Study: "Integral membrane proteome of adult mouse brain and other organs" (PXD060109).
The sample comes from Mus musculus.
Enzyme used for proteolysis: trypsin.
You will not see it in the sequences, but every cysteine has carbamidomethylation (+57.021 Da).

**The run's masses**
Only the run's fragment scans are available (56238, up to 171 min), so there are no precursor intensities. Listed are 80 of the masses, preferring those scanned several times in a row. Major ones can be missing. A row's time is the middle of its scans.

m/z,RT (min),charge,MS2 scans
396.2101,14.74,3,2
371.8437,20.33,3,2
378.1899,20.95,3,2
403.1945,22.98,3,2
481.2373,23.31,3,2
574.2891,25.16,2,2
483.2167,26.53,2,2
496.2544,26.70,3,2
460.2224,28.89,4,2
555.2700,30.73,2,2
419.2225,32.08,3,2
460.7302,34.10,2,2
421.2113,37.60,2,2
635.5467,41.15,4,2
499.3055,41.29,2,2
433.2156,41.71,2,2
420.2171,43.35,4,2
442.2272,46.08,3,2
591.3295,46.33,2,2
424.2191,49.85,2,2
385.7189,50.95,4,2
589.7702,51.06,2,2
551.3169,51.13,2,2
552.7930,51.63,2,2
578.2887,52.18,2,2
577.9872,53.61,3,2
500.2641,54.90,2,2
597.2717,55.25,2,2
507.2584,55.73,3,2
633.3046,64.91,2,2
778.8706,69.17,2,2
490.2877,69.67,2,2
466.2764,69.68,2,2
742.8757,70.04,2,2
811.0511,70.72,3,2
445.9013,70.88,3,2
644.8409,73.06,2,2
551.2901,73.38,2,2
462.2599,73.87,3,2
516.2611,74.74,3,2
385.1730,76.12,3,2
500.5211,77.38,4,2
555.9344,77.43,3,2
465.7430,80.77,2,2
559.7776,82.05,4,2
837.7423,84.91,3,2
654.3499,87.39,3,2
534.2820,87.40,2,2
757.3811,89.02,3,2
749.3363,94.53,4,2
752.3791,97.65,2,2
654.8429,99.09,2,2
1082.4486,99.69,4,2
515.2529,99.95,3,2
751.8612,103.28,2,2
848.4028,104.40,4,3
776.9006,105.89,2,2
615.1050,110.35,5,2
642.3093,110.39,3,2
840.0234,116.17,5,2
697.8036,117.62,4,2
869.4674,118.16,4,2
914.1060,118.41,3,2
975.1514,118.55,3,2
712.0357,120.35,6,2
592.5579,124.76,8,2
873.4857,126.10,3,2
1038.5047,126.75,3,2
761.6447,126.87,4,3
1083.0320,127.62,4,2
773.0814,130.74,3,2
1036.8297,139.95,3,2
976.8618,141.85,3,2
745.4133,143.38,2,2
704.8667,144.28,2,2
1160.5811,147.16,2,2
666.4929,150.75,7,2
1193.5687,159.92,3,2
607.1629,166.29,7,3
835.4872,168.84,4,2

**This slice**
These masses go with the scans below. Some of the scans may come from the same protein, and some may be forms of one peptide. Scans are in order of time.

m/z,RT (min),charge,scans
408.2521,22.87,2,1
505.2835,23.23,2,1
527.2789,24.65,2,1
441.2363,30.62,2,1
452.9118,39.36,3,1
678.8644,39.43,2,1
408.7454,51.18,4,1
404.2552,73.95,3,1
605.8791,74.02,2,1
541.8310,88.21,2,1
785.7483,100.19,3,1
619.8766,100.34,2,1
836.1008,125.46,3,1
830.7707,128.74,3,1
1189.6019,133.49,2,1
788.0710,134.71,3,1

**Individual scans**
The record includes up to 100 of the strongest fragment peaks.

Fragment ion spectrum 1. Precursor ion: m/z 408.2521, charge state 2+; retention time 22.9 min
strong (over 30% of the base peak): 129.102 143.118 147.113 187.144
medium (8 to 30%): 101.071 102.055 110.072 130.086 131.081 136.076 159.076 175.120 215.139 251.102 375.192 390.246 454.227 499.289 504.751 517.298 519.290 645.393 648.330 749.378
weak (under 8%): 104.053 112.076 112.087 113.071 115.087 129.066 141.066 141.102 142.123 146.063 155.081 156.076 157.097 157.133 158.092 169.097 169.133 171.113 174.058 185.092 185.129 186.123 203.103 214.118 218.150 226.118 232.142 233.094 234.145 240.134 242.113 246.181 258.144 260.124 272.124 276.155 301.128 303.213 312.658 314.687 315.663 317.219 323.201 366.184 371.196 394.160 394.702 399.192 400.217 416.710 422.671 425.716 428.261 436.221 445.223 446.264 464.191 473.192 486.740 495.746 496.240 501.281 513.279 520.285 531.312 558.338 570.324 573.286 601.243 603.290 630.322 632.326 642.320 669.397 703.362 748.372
Fragment annotation: 129.102 (y1-H2O); 147.113 (y1); 143.118 (a2); 130.086 (y1-NH3); 517.298 (y5); 645.393 (y6); 102.055 (E immonium); 499.289 (b5); 323.201 (y6^2); 314.687 (y6-NH3^2); 570.324 (b6); 171.113 (b2); 446.264 (y4); 317.219 (y3); 669.397 (b7); 246.181 (y2)
Proposed sequence: GLKAEAVK 98%
Apparently also in the isolation window: TLTGTTEESKR, 3+, precursor 408.21. Ions: 175.120 (y1); 215.139 (b2); 303.213 (y2); 390.246 (y3); 519.290 (y4); 648.330 (y5); 749.378 (y6)

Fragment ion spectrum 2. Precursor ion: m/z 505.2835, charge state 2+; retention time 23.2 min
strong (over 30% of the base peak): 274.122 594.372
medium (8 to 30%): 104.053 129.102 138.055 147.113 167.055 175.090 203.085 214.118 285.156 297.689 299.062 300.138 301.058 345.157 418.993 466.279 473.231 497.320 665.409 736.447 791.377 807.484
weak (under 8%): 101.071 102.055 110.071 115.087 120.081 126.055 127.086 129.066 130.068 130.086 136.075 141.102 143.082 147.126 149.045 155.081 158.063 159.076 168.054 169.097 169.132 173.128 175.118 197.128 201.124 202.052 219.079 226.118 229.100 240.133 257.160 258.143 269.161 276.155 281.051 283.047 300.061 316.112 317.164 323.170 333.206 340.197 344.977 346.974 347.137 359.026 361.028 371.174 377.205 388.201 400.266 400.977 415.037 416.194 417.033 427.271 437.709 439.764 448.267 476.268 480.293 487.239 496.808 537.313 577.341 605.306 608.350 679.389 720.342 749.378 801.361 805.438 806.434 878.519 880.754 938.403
Fragment annotation: 594.372 (y5); 274.122 (b3); 665.409 (y6); 203.085 (b2); 736.447 (y7); 807.484 (y8); 345.157 (b4); 129.102 (y1-H2O); 175.090 (a2); 297.689 (y5^2); 497.320 (y4); 285.156 (int. AAAA); 214.118 (int. AAA); 147.113 (y1); 104.053 (M immonium); 317.164 (a4); 143.082 (int. AA); 130.086 (y1-NH3); 878.519 (y9); 240.133 (int. AAP); 577.341 (y5-NH3); 169.097 (int. AP); 141.102 (int. AP-CO); 416.194 (b5); 388.201 (a5); 115.087 (int. AA-CO); 333.206 (y6^2); 448.267 (int. PPPR); 439.764 (y9^2); 480.293 (y4-NH3); 400.266 (y3)
Proposed sequence: MAAAAPPPRK 99%

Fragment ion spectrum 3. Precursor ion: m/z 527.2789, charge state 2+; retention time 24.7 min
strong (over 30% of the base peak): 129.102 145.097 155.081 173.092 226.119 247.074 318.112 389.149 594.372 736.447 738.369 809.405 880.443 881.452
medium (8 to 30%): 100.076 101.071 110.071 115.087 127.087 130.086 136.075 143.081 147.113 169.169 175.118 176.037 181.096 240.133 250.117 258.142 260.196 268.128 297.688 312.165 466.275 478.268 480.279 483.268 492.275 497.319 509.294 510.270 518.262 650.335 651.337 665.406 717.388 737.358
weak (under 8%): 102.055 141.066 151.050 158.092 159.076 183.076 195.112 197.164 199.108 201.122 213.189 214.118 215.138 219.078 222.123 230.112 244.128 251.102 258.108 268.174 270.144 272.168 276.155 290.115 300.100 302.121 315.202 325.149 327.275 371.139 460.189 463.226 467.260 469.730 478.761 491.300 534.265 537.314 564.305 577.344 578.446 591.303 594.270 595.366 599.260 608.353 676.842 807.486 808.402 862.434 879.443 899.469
Compared with scan 2, the neutral mass is about 43.99 Da heavier. The peaks in common include scan 2's y1, y4, y5, y5^2, y6, y7 and y8. Shifted by that mass: that scan's b2 to 247.074, b3 to 318.112, b4 to 389.149, b5 to 460.189.
Fragment annotation: 594.372 (y5); 318.112 (b3); 129.102 (y1-H2O); 247.074 (b2); 389.149 (b4); 736.447 (y7); 665.406 (y6); 147.113 (y1); 497.319 (y4); 297.688 (y5^2); 176.037 (b1); 130.086 (y1-NH3); 240.133 (int. AAP); 219.078 (a2); 807.486 (y8); 290.115 (a3); 577.344 (y5-NH3); 371.139 (b4-H2O); 214.118 (int. AAA); 183.076 (b2-CH4SO); 325.149 (b4-CH4SO); 300.100 (b3-H2O); 460.189 (b5)
Proposed sequence: [Formyl]-M[Oxidation]AAAAPPPRK 90%

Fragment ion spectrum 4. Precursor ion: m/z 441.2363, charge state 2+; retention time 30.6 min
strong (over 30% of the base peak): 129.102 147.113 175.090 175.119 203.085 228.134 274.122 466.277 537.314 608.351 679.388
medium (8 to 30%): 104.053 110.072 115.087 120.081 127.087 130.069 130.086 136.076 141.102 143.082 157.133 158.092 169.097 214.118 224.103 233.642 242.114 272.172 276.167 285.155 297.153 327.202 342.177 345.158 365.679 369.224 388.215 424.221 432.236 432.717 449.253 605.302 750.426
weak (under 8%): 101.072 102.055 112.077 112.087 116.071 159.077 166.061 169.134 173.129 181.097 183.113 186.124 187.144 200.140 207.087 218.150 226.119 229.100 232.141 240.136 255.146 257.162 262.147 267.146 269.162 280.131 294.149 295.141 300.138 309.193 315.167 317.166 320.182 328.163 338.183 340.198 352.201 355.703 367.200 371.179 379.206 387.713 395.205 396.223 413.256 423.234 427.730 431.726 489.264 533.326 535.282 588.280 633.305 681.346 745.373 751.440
Relative to scan 2, this peptide measures about 128.09 Da lighter. Recurring here: scan 2's b2, b3 and b4. Shifted by that mass, divided by the ion's charge: scan 2's y3 to 272.172 (y2 here), y4 to 369.224 (y3 here), y5 to 466.277 (y4 here), y5^2 to 233.642 (y4^2 here), y6 to 537.314 (y5 here).
Fragment annotation: 466.277 (y4); 679.388 (y7); 203.085 (b2); 537.314 (y5); 274.122 (b3); 175.119 (y1); 608.351 (y6); 175.090 (a2); 214.118 (int. AAA); 104.053 (M immonium); 233.642 (y4^2); 750.426 (y8); 369.224 (y3); 345.158 (b4); 285.155 (int. AAAA); 143.082 (int. AA); 169.097 (int. AP); 141.102 (int. AP-CO); 272.172 (y2); 449.253 (y4-NH3); 115.087 (int. AA-CO); 158.092 (y1-NH3); 269.162 (y5^2); 240.136 (int. AAP); 317.166 (a4); 340.198 (y7^2); 112.087 (R-NH3 immonium); 352.201 (y3-NH3); 255.146 (y2-NH3); 367.200 (y8-NH3^2)
Proposed sequence: MAAAAPPPR 99%

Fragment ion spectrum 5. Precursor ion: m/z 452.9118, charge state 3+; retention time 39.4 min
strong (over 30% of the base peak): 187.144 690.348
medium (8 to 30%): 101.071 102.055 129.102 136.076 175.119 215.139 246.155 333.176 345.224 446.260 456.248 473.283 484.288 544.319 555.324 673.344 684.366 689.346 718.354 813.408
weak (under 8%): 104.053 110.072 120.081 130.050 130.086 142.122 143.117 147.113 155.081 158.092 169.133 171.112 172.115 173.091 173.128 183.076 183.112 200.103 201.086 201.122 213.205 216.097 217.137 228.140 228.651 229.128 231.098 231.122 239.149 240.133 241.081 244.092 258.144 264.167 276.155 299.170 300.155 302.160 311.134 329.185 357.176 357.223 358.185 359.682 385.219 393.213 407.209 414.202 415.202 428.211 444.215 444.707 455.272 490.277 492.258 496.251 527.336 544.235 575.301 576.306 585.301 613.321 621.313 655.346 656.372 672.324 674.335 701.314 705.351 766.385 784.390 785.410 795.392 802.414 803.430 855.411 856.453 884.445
Fragment annotation: 684.366 (b6); 473.283 (y4); 544.319 (y5); 345.224 (y3); 555.324 (b5); 102.055 (E immonium); 813.408 (b7); 175.119 (y1); 246.155 (y2); 484.288 (b4); 101.071 (Q immonium); 785.410 (a7); 656.372 (a6); 385.219 (b3); 428.211 (int. EAQV); 655.346 (y6-H2O); 884.445 (b8); 229.128 (y2-NH3); 120.081 (b2-NH3^2); 239.149 (b2-NH3); 158.092 (y1-NH3); 455.272 (y4-H2O); 407.209 (b7^2); 357.223 (a3); 784.390 (y7-H2O); 300.155 (int. EVA); 299.170 (int. AQV); 856.453 (a8); 795.392 (b7-H2O)
Proposed sequence: VREVAEEAQVAR 99%

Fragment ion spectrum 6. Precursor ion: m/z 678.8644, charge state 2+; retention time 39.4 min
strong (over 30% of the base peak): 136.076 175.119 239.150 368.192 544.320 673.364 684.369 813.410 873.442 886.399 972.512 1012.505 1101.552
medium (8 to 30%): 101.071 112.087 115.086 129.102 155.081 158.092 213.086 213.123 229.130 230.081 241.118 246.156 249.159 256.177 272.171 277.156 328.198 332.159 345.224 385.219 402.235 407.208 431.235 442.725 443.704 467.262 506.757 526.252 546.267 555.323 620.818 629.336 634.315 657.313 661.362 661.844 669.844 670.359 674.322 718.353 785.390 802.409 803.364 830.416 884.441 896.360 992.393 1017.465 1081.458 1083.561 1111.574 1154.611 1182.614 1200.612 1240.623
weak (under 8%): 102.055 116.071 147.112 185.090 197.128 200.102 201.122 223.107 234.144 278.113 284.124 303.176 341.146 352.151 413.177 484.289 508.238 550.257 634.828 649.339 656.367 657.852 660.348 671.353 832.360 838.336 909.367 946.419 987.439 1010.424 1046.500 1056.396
Same neutral mass as scan 5, in a different charge state and at about the same time. Recurring here: scan 5's b6, b7, b7^2, b8, y1, y2, y3 and y5.
Fragment annotation: 175.119 (y1); 1101.552 (y10); 239.150 (b2-NH3); 873.442 (y8); 544.320 (y5); 813.410 (b7); 1012.505 (b9); 972.512 (y9); 673.364 (y6); 368.192 (b3-NH3); 684.369 (b6); 1182.614 (b11); 884.441 (b8); 670.359 (precursor-NH3^2); 256.177 (b2); 802.409 (y7); 620.818 (y11-NH3^2); 229.130 (y2-NH3); 1154.611 (a11); 1111.574 (b10); 246.156 (y2); 158.092 (y1-NH3); 385.219 (b3); 345.224 (y3); 442.725 (b8^2); 629.336 (y11^2); 112.087 (R-NH3 immonium); 407.208 (b7^2); 1240.623 (y11-NH3); 101.071 (Q immonium); 506.757 (b9^2); 555.323 (b5); 467.262 (b4-NH3); 328.198 (y3-NH3); 200.102 (int. AQ); 484.289 (b4); 102.055 (E immonium)
Proposed sequence: VREVAEEAQVAR 99%

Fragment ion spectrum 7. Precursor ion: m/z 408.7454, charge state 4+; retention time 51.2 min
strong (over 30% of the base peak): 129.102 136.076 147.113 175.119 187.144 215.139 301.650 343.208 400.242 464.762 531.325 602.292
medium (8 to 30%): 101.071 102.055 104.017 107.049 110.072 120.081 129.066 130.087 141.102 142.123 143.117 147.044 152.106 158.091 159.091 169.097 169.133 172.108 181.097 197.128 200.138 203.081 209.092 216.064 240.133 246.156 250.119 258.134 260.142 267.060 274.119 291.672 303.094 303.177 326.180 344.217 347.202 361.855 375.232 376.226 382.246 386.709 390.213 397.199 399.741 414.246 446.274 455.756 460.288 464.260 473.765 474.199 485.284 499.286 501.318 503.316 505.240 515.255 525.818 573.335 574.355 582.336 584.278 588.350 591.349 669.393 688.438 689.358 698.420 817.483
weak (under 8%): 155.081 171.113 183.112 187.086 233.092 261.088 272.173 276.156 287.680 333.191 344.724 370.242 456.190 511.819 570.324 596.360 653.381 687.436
Against scan 1, the neutral mass is about 816.46 Da heavier. Recurring here: that scan's b2, b5, b6 and b7.
Fragment annotation: 343.208 (y3); 175.119 (y1); 485.284 (y5); 414.246 (y4); 143.117 (a2); 246.156 (y2); 669.393 (b7); 172.108 (y3^2); 525.818 (b11^2); 582.336 (y6); 141.102 (b3-H2O^2); 291.672 (y6^2); 102.055 (E immonium); 326.180 (y3-NH3); 499.286 (b5); 158.091 (y1-NH3); 570.324 (b6); 171.113 (b2); 370.242 (b4)
Proposed sequence: GLKAEAVKGPVPAAPAR 99%

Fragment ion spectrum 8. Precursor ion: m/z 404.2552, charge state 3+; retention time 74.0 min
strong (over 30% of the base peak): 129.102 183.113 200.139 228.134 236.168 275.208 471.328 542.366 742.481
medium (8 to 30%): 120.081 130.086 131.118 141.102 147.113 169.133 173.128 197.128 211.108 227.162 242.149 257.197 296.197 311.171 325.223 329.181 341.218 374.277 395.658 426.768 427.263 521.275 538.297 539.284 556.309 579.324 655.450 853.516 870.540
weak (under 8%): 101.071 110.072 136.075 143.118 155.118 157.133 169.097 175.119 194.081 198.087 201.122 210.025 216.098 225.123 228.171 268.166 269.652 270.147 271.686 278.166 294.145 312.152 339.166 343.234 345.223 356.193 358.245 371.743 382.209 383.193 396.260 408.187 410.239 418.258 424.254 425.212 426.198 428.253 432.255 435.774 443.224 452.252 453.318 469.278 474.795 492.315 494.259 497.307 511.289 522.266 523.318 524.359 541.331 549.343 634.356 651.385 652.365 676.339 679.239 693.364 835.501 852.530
Fragment annotation: 471.328 (y4); 129.102 (y1-H2O); 228.134 (b2); 200.139 (a2); 742.481 (y7); 542.366 (y5); 275.208 (y2); 183.113 (int. SL-H2O); 236.168 (y4^2); 325.223 (int. PVK); 211.108 (b2-NH3); 147.113 (y1); 427.263 (y8-NH3^2); 870.540 (y8); 556.309 (b5); 169.133 (int. PV-CO); 242.149 (int. IQ); 426.768 (y8-H2O^2); 341.218 (b3); 853.516 (y8-NH3); 539.284 (b5-NH3); 197.128 (int. PV); 538.297 (b5-H2O); 655.450 (y6); 173.128 (int. SL-CO); 374.277 (y3); 141.102 (int. AP-CO); 257.197 (y2-H2O); 130.086 (y1-NH3); 329.181 (int. IQS); 311.171 (int. IQS-H2O); 228.171 (int. VK); 201.122 (int. SL); 101.071 (Q immonium); 169.097 (int. AP); 396.260 (int. APVK); 216.098 (int. QS); 356.193 (int. NIQ); 271.686 (y5^2); 469.278 (b4); 268.166 (int. APV); 652.365 (b6-NH3); 443.224 (int. NIQS); 435.774 (y8^2); 452.252 (b4-NH3); 492.315 (y9^2); 198.087 (int. QS-H2O); 453.318 (y4-H2O); 852.530 (y8-H2O); 371.743 (y7^2); 651.385 (b6-H2O)
Proposed sequence: LNIQSLAPVKK 99%

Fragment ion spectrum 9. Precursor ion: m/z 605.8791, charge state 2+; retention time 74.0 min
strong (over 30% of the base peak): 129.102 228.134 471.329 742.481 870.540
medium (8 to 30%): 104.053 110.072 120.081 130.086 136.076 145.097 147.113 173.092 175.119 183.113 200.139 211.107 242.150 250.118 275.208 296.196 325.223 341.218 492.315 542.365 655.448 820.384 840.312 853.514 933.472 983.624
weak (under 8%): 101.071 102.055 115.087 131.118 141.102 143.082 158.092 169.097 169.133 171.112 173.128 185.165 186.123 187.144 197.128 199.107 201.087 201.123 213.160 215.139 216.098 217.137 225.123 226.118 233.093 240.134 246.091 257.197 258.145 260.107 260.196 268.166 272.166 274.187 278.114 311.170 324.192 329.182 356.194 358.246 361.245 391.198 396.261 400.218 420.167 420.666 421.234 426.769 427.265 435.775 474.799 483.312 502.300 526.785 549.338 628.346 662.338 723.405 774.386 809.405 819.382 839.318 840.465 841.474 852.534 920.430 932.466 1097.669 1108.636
The same neutral mass as scan 8, at another charge and at about the same time. Recurring here: scan 8's y2, y4, y5, y6, y7, y8, y8^2 and y9^2.
Fragment annotation: 228.134 (b2); 742.481 (y7); 471.329 (y4); 870.540 (y8); 129.102 (y1-H2O); 983.624 (y9); 853.514 (y8-NH3); 542.365 (y5); 200.139 (a2); 325.223 (int. PVK); 147.113 (y1); 275.208 (y2); 341.218 (b3); 211.107 (b2-NH3); 183.113 (int. SL-H2O); 655.448 (y6); 242.150 (int. IQ); 130.086 (y1-NH3); 492.315 (y9^2); 101.071 (Q immonium); 197.128 (int. PV); 549.338 (y10^2); 169.133 (int. PV-CO); 852.534 (y8-H2O); 427.265 (y8-NH3^2); 426.769 (y8-H2O^2); 201.123 (int. SL); 1097.669 (y10); 173.128 (int. SL-CO); 356.194 (int. NIQ); 169.097 (int. AP); 396.261 (int. APVK); 216.098 (int. QS); 141.102 (int. AP-CO); 329.182 (int. IQS); 435.775 (y8^2); 400.218 (int. QSLA); 483.312 (y9-H2O^2); 257.197 (y2-H2O); 311.170 (int. IQS-H2O); 268.166 (int. APV); 723.405 (b7-NH3); 324.192 (b3-NH3)
Proposed sequence: LNIQSLAPVKK 99%

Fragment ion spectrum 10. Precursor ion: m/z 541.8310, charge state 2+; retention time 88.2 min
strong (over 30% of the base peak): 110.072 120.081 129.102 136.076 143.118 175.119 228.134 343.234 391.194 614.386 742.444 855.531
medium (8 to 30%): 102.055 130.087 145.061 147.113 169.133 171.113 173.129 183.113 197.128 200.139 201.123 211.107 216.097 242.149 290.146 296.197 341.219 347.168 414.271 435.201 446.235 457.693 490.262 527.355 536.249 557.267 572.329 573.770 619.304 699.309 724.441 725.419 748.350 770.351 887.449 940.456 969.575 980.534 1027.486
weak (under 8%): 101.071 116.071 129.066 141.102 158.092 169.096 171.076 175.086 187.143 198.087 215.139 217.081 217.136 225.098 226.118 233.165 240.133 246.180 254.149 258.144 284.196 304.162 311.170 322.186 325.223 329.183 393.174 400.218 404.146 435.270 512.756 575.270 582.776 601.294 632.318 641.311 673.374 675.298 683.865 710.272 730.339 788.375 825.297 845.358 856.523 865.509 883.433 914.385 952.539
Compared with scan 9, the neutral mass is about 128.10 Da lighter. Recurring here: scan 9's b2, b3 and y1. Shifted by that mass: that scan's y4 to 343.234 (y3 here), y5 to 414.271 (y4 here), y6 to 527.355 (y5 here), y7 to 614.386 (y6 here), y8 to 742.444 (y7 here).
Fragment annotation: 228.134 (b2); 343.234 (y3); 614.386 (y6); 742.444 (y7); 855.531 (y8); 129.102 (y1-H2O); 414.271 (y4); 725.419 (y7-NH3); 200.139 (a2); 147.113 (y1); 211.107 (b2-NH3); 969.575 (y9); 341.219 (b3); 527.355 (y5); 130.087 (y1-NH3); 724.441 (y7-H2O); 101.071 (Q immonium); 325.223 (y3-H2O); 952.539 (y9-NH3); 246.180 (y2); 400.218 (int. QSLA)
Proposed sequence: LNIQSLAPVK 99%
Apparently also in the isolation window: ISGASEKDIVHSGLAYTMER, 4+, precursor 541.77. Ions: 175.119 (y1); 201.123 (b2); 258.144 (b3); 304.162 (y2); 329.183 (b4); 435.201 (y3); 536.249 (y4); 699.309 (y5); 770.351 (y6); 788.375 (b8); 883.433 (y7); 940.456 (y8); 1027.486 (y9)

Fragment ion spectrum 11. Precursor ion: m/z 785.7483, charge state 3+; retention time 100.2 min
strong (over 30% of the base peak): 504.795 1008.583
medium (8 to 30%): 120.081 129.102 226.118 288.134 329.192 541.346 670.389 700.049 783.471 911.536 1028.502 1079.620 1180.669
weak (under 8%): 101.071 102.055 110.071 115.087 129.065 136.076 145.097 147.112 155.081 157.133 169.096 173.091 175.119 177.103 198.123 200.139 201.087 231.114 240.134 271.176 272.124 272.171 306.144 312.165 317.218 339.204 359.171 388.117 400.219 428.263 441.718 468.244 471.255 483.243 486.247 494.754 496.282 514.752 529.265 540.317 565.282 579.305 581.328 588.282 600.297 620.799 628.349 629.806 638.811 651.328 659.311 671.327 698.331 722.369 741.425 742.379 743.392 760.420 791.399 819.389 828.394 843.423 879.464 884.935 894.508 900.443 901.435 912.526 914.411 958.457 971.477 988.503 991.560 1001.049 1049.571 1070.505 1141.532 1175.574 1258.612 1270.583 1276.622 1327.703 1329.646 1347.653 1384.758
Fragment annotation: 1008.583 (y9); 504.795 (y9^2); 120.081 (F immonium); 783.471 (y7); 1079.620 (y10); 329.192 (y3); 226.118 (int. PQ); 1028.502 (b12); 1180.669 (y11); 670.389 (y6); 288.134 (int. GFT-H2O); 541.346 (y5); 911.536 (y8); 971.477 (b11); 742.379 (b8); 671.327 (b7); 428.263 (y4); 1347.653 (b15); 496.282 (y9-NH3^2); 101.071 (Q immonium); 175.119 (y1); 600.297 (b6); 272.124 (int. AEA); 900.443 (b10); 843.423 (b9); 468.244 (int. PQIE); 629.806 (b14-H2O^2); 201.087 (int. AE); 1175.574 (b13); 200.139 (b2); 540.317 (y10^2); 339.204 (int. PQI); 894.508 (y8-NH3); 1329.646 (b15-H2O); 638.811 (b14^2); 272.171 (y2); 173.091 (int. AT); 471.255 (b5); 198.123 (int. PQ-CO); 400.219 (b4); 1384.758 (y13); 486.247 (b11^2); 588.282 (b13^2); 1276.622 (b14); 581.328 (int. PQIEL); 1258.612 (b14-H2O); 991.560 (y9-NH3); 271.176 (b3); 102.055 (E immonium); 155.081 (int. GP); 514.752 (b12^2); 312.165 (y3-NH3); 306.144 (int. GFT); 129.065 (int. GA); 145.097 (int. AT-CO); 169.096 (int. AP); 441.718 (b10-H2O^2)
Proposed sequence: AKAEAEAATGAGFTAPQIELVGPR 50%; or AKAEAEAATGAGFTAPQLELVGPR 50%
These differ only by I and L, which have the same mass.
Apparently also in the isolation window: ALQEM[Oxidation]LANTVEAGVESSQGGGHR, 3+, precursor 786.38. Ions: 483.243 (y5); 698.331 (y7); 914.411 (y9); 1141.532 (y12); 1270.583 (y13)

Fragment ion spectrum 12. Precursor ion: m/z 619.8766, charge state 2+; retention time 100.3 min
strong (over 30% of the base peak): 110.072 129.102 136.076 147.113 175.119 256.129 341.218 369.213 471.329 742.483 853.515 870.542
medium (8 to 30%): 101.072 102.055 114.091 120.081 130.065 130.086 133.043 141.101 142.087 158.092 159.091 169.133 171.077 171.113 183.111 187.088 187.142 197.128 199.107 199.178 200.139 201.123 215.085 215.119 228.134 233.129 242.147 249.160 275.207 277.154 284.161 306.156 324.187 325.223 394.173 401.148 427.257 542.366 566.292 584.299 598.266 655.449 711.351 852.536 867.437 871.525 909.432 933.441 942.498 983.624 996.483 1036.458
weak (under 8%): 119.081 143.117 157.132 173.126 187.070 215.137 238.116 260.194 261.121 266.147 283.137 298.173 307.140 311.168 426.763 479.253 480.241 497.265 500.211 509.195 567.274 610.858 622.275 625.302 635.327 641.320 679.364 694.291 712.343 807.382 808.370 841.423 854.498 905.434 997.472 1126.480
Compared with scan 8, the neutral mass is about 27.99 Da heavier. Recurring here: scan 8's y1, y2, y4, y5, y6, y7 and y8. Shifted by that mass: scan 8's b2 to 256.129, b3 to 369.213, b5 to 584.299.
Fragment annotation: 256.129 (b2); 742.483 (y7); 129.102 (y1-H2O); 471.329 (y4); 870.542 (y8); 369.213 (b3); 853.515 (y8-NH3); 341.218 (a3); 147.113 (y1); 542.366 (y5); 325.223 (int. PVK); 275.207 (y2); 130.086 (y1-NH3); 655.449 (y6); 197.128 (int. PV); 169.133 (int. PV-CO); 566.292 (b5-H2O); 114.091 (a1); 142.087 (b1); 228.134 (a2); 852.536 (y8-H2O); 983.624 (y9); 101.072 (Q immonium); 201.123 (int. SL); 584.299 (b5); 427.257 (y8-NH3^2); 183.111 (int. SL-H2O); 173.126 (int. SL-CO); 238.116 (b2-H2O); 567.274 (b5-NH3); 480.241 (b4-NH3)
Proposed sequence: [Formyl]-LNIQSLAPVKK 90%

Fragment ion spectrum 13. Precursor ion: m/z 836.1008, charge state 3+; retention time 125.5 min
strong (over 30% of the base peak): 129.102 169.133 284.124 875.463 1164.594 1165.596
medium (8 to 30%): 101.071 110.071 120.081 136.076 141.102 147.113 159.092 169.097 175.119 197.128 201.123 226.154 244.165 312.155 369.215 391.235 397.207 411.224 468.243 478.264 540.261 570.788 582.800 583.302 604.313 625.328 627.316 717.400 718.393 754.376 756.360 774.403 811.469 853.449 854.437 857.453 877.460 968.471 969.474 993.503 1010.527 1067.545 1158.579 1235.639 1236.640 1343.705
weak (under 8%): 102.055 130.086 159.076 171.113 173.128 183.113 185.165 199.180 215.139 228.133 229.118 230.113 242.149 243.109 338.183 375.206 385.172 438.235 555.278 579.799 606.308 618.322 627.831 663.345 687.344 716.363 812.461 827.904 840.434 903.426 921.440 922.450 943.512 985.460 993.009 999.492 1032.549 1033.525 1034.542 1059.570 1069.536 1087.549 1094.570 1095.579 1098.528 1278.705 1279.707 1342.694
Fragment annotation: 1165.596 (y10 13C); 284.124 (int. PAD); 1164.594 (y10); 875.463 (b9); 129.102 (y1-H2O); 570.788 (b12-H2O^2); 244.165 (y2); 969.474 (y8 13C); 968.471 (y8); 312.155 (int. PVD); 583.302 (y10^2 13C); 582.800 (y10^2); 120.081 (F immonium); 1158.579 (b12); 1236.640 (y11 13C); 717.400 (b7); 1235.639 (y11); 397.207 (int. PADL); 625.328 (y5); 147.113 (y1); 468.243 (int. PADLA); 811.469 (b9-CH4SO); 774.403 (b8); 1067.545 (y9); 857.453 (b9-H2O); 754.376 (y6); 604.313 (b6); 478.264 (y4); 853.449 (y7); 391.235 (y3); 369.215 (int. LGTP); 411.224 (int. PVDV); 1343.705 (b14 13C); 226.154 (y2-H2O); 1342.694 (b14); 102.055 (E immonium); 627.831 (b13-NH3^2); 438.235 (b9^2); 579.799 (b12^2); 242.149 (int. GAL); 1279.707 (b14-CH4SO 13C); 663.345 (b14-NH3^2); 375.206 (b3); 230.113 (b4-NH3^2); 130.086 (y1-NH3); 1278.705 (b14-CH4SO); 618.322 (y11^2); 385.172 (int. TPAD)
Proposed sequence: KM[Oxidation]VTGALGTPADLAPVDVEFSFPK 98%

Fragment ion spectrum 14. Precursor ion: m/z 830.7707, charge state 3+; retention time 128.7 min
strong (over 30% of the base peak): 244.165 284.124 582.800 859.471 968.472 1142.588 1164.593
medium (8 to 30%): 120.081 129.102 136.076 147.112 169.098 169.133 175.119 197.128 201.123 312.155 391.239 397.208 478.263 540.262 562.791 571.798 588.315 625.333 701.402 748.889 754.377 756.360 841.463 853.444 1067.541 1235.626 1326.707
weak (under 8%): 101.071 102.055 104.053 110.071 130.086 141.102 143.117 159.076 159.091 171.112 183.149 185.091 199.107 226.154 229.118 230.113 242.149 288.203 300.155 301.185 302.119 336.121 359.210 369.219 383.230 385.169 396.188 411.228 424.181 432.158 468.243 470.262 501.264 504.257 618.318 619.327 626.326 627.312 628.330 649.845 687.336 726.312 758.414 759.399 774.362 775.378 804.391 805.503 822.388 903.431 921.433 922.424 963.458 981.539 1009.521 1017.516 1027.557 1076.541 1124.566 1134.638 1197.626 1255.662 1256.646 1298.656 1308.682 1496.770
Relative to scan 13, the neutral mass is about 15.99 Da lighter. Recurring here: scan 13's y6, y7, y8, y9, y10, y10^2, y11 and y11^2. Shifted by that mass: that scan's b3 to 359.210, b6 to 588.315, b7 to 701.402, b8 to 758.414, b9 to 859.471.
Fragment annotation: 1164.593 (y10); 284.124 (int. PAD); 1142.588 (b12); 859.471 (b9); 582.800 (y10^2); 968.472 (y8); 244.165 (y2); 169.133 (int. PV-CO); 129.102 (y1-H2O); 312.155 (int. PVD); 562.791 (b12-H2O^2); 197.128 (int. PV); 1326.707 (b14); 120.081 (F immonium); 701.402 (b7); 1235.626 (y11); 1067.541 (y9); 625.333 (y5); 841.463 (b9-H2O); 754.377 (y6); 853.444 (y7); 571.798 (b12^2); 588.315 (b6); 397.208 (int. PADL); 201.123 (int. VT); 147.112 (y1); 478.263 (y4); 540.262 (int. PVDVE); 169.098 (int. PA); 230.113 (int. TGA); 758.414 (b8); 687.336 (int. PVDVEF); 468.243 (int. PADLA); 141.102 (int. PA-CO); 171.112 (int. LG); 229.118 (int. DL); 619.327 (b13-H2O^2); 242.149 (int. GAL); 102.055 (E immonium); 226.154 (y2-H2O); 1124.566 (b12-H2O); 1255.662 (b13); 159.076 (int. TG); 130.086 (y1-NH3); 300.155 (int. ADL); 143.117 (int. LG-CO); 1027.557 (b11); 104.053 (M immonium); 359.210 (b3); 199.107 (int. TP); 618.318 (y11^2); 385.169 (int. TPAD)
Proposed sequence: KMVTGALGTPADLAPVDVEFSFPK 99%

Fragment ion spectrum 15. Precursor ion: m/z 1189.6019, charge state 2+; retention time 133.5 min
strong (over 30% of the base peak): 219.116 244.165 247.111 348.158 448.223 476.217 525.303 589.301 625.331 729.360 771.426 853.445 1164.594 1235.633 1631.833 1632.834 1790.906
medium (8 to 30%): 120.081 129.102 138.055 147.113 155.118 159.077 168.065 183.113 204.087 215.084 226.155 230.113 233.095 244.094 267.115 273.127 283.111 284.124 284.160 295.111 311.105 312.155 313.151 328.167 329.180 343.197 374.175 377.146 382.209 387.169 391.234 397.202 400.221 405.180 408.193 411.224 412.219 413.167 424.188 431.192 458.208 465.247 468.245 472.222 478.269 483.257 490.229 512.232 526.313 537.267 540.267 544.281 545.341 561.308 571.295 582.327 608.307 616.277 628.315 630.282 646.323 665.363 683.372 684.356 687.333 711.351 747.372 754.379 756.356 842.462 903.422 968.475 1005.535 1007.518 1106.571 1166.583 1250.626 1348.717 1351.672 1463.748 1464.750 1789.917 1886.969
Against scan 13, the neutral mass is about 128.09 Da lighter. Recurring here: that scan's y3, y4, y5, y6, y7, y8, y10 and y11. Shifted by that mass: that scan's b3 to 247.111 (b2 here), b6 to 476.217 (b5 here), b7 to 589.301 (b6 here), b8 to 646.323 (b7 here), b9 to 747.372 (b8 here).
Fragment annotation: 1632.834 (y15 13C); 1164.594 (y10); 1631.833 (y15); 476.217 (b5); 247.111 (b2); 244.165 (y2); 219.116 (a2); 448.223 (a5); 729.360 (b8-H2O); 525.303 (b6-CH4SO); 589.301 (b6); 853.445 (y7); 1235.633 (y11); 348.158 (b3); 625.331 (y5); 1790.906 (y17 13C); 412.219 (b5-CH4SO); 561.308 (a6); 230.113 (int. TGA); 405.180 (b4); 754.379 (y6); 284.124 (int. PAD); 540.267 (int. PVDVE); 747.372 (b8); 468.245 (int. PADLA); 1789.917 (y17); 1348.717 (y12); 646.323 (b7); 683.372 (b8-CH4SO); 312.155 (int. PVD); 129.102 (y1-H2O); 582.327 (b7-CH4SO); 968.475 (y8); 478.269 (y4); 343.197 (int. TGAL); 391.234 (y3); 1464.750 (y13 13C); 120.081 (F immonium); 147.113 (y1); 571.295 (b6-H2O); 687.333 (int. PVDVEF); 284.160 (b3-CH4SO); 387.169 (b4-H2O); 458.208 (b5-H2O); 411.224 (int. PVDV); 329.180 (int. VTGA); 1007.518 (y20-NH3^2); 1463.748 (y13); 628.315 (b7-H2O); 226.155 (y2-H2O); 183.113 (b2-CH4SO); 159.077 (int. TG); 608.307 (y5-NH3)
Proposed sequence: M[Oxidation]VTGALGTPADLAPVDVEFSFPK 99%

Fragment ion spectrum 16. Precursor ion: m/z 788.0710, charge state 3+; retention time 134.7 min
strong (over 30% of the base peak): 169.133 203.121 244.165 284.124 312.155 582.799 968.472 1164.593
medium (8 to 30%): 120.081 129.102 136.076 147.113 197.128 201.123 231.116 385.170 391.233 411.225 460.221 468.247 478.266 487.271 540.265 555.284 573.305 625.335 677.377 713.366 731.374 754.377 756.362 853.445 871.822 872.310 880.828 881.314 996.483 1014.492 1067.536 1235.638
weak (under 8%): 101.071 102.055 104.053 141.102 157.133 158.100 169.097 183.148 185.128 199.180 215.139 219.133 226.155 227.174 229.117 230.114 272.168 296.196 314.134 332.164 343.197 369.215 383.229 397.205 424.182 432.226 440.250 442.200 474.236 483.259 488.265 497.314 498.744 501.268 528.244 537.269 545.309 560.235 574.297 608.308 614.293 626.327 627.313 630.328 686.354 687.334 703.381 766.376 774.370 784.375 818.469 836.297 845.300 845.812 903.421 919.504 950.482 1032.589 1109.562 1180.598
Compared with scan 15, this peptide measures about 16.00 Da lighter. The peaks in common include scan 15's y3, y4, y5, y6, y7, y8, y10 and y11. Shifted by that mass: scan 15's b2 to 231.116, b3 to 332.164, b5 to 460.221, b6 to 573.305, b7 to 630.328.
Fragment annotation: 1164.593 (y10); 284.124 (int. PAD); 968.472 (y8); 169.133 (int. PV-CO); 244.165 (y2); 582.799 (y10^2); 203.121 (a2); 312.155 (int. PVD); 197.128 (int. PV); 731.374 (b8); 1014.492 (b11); 120.081 (F immonium); 713.366 (b8-H2O); 231.116 (b2); 1067.536 (y9); 754.377 (y6); 853.445 (y7); 625.335 (y5); 573.305 (b6); 391.233 (y3); 129.102 (y1-H2O); 460.221 (b5); 540.265 (int. PVDVE); 1235.638 (y11); 201.123 (int. VT); 147.113 (y1); 996.483 (b11-H2O); 478.266 (y4); 411.225 (int. PVDV); 468.247 (int. PADLA); 385.170 (int. TPAD); 687.334 (int. PVDVEF); 169.097 (int. PA); 104.053 (M immonium); 102.055 (E immonium); 229.117 (int. DL); 230.114 (int. TGA); 397.205 (int. PADL); 630.328 (b7); 608.308 (y5-NH3); 226.155 (y2-H2O); 369.215 (int. LGTP); 332.164 (b3); 141.102 (int. PA-CO); 185.128 (int. AL); 343.197 (int. TGAL); 432.226 (a5); 1180.598 (b13-H2O); 703.381 (a8); 1109.562 (b12-H2O); 545.309 (a6); 157.133 (int. AL-CO)
Proposed sequence: MVTGALGTPADLAPVDVEFSFPK 99%

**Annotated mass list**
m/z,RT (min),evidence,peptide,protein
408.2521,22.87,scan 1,GLKAEAVK,Prx
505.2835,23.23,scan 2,MAAAAPPPRK,Prx
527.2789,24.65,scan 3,[Formyl]-M[Oxidation]AAAAPPPRK,Prx
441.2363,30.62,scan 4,MAAAAPPPR,Prx
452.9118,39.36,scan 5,VREVAEEAQVAR,Prx
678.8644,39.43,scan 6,VREVAEEAQVAR,Prx
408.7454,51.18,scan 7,GLKAEAVKGPVPAAPAR,Prx
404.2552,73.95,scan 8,LNIQSLAPVKK,Prx
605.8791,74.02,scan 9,LNIQSLAPVKK,Prx
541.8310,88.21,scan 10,LNIQSLAPVK,Prx
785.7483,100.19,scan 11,AKAEAEAATGAGFTAPQIELVGPR (I or L uncertain),Prx
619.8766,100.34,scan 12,[Formyl]-LNIQSLAPVKK,Prx
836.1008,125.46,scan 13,KM[Oxidation]VTGALGTPADLAPVDVEFSFPK,Prx
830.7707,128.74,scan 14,KMVTGALGTPADLAPVDVEFSFPK,Prx
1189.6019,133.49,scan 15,M[Oxidation]VTGALGTPADLAPVDVEFSFPK,Prx
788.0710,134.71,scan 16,MVTGALGTPADLAPVDVEFSFPK,Prx

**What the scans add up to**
- Scans 1, 2, 3, 4, 5, 6, 7, 8, 9, 10, 11, 12, 13, 14, 15 and 16: 10 peptides of Periaxin (Prx, O55103). These scans cover residues 127-137, 139-162, 169-185 and 195-240 of its 1391 residues.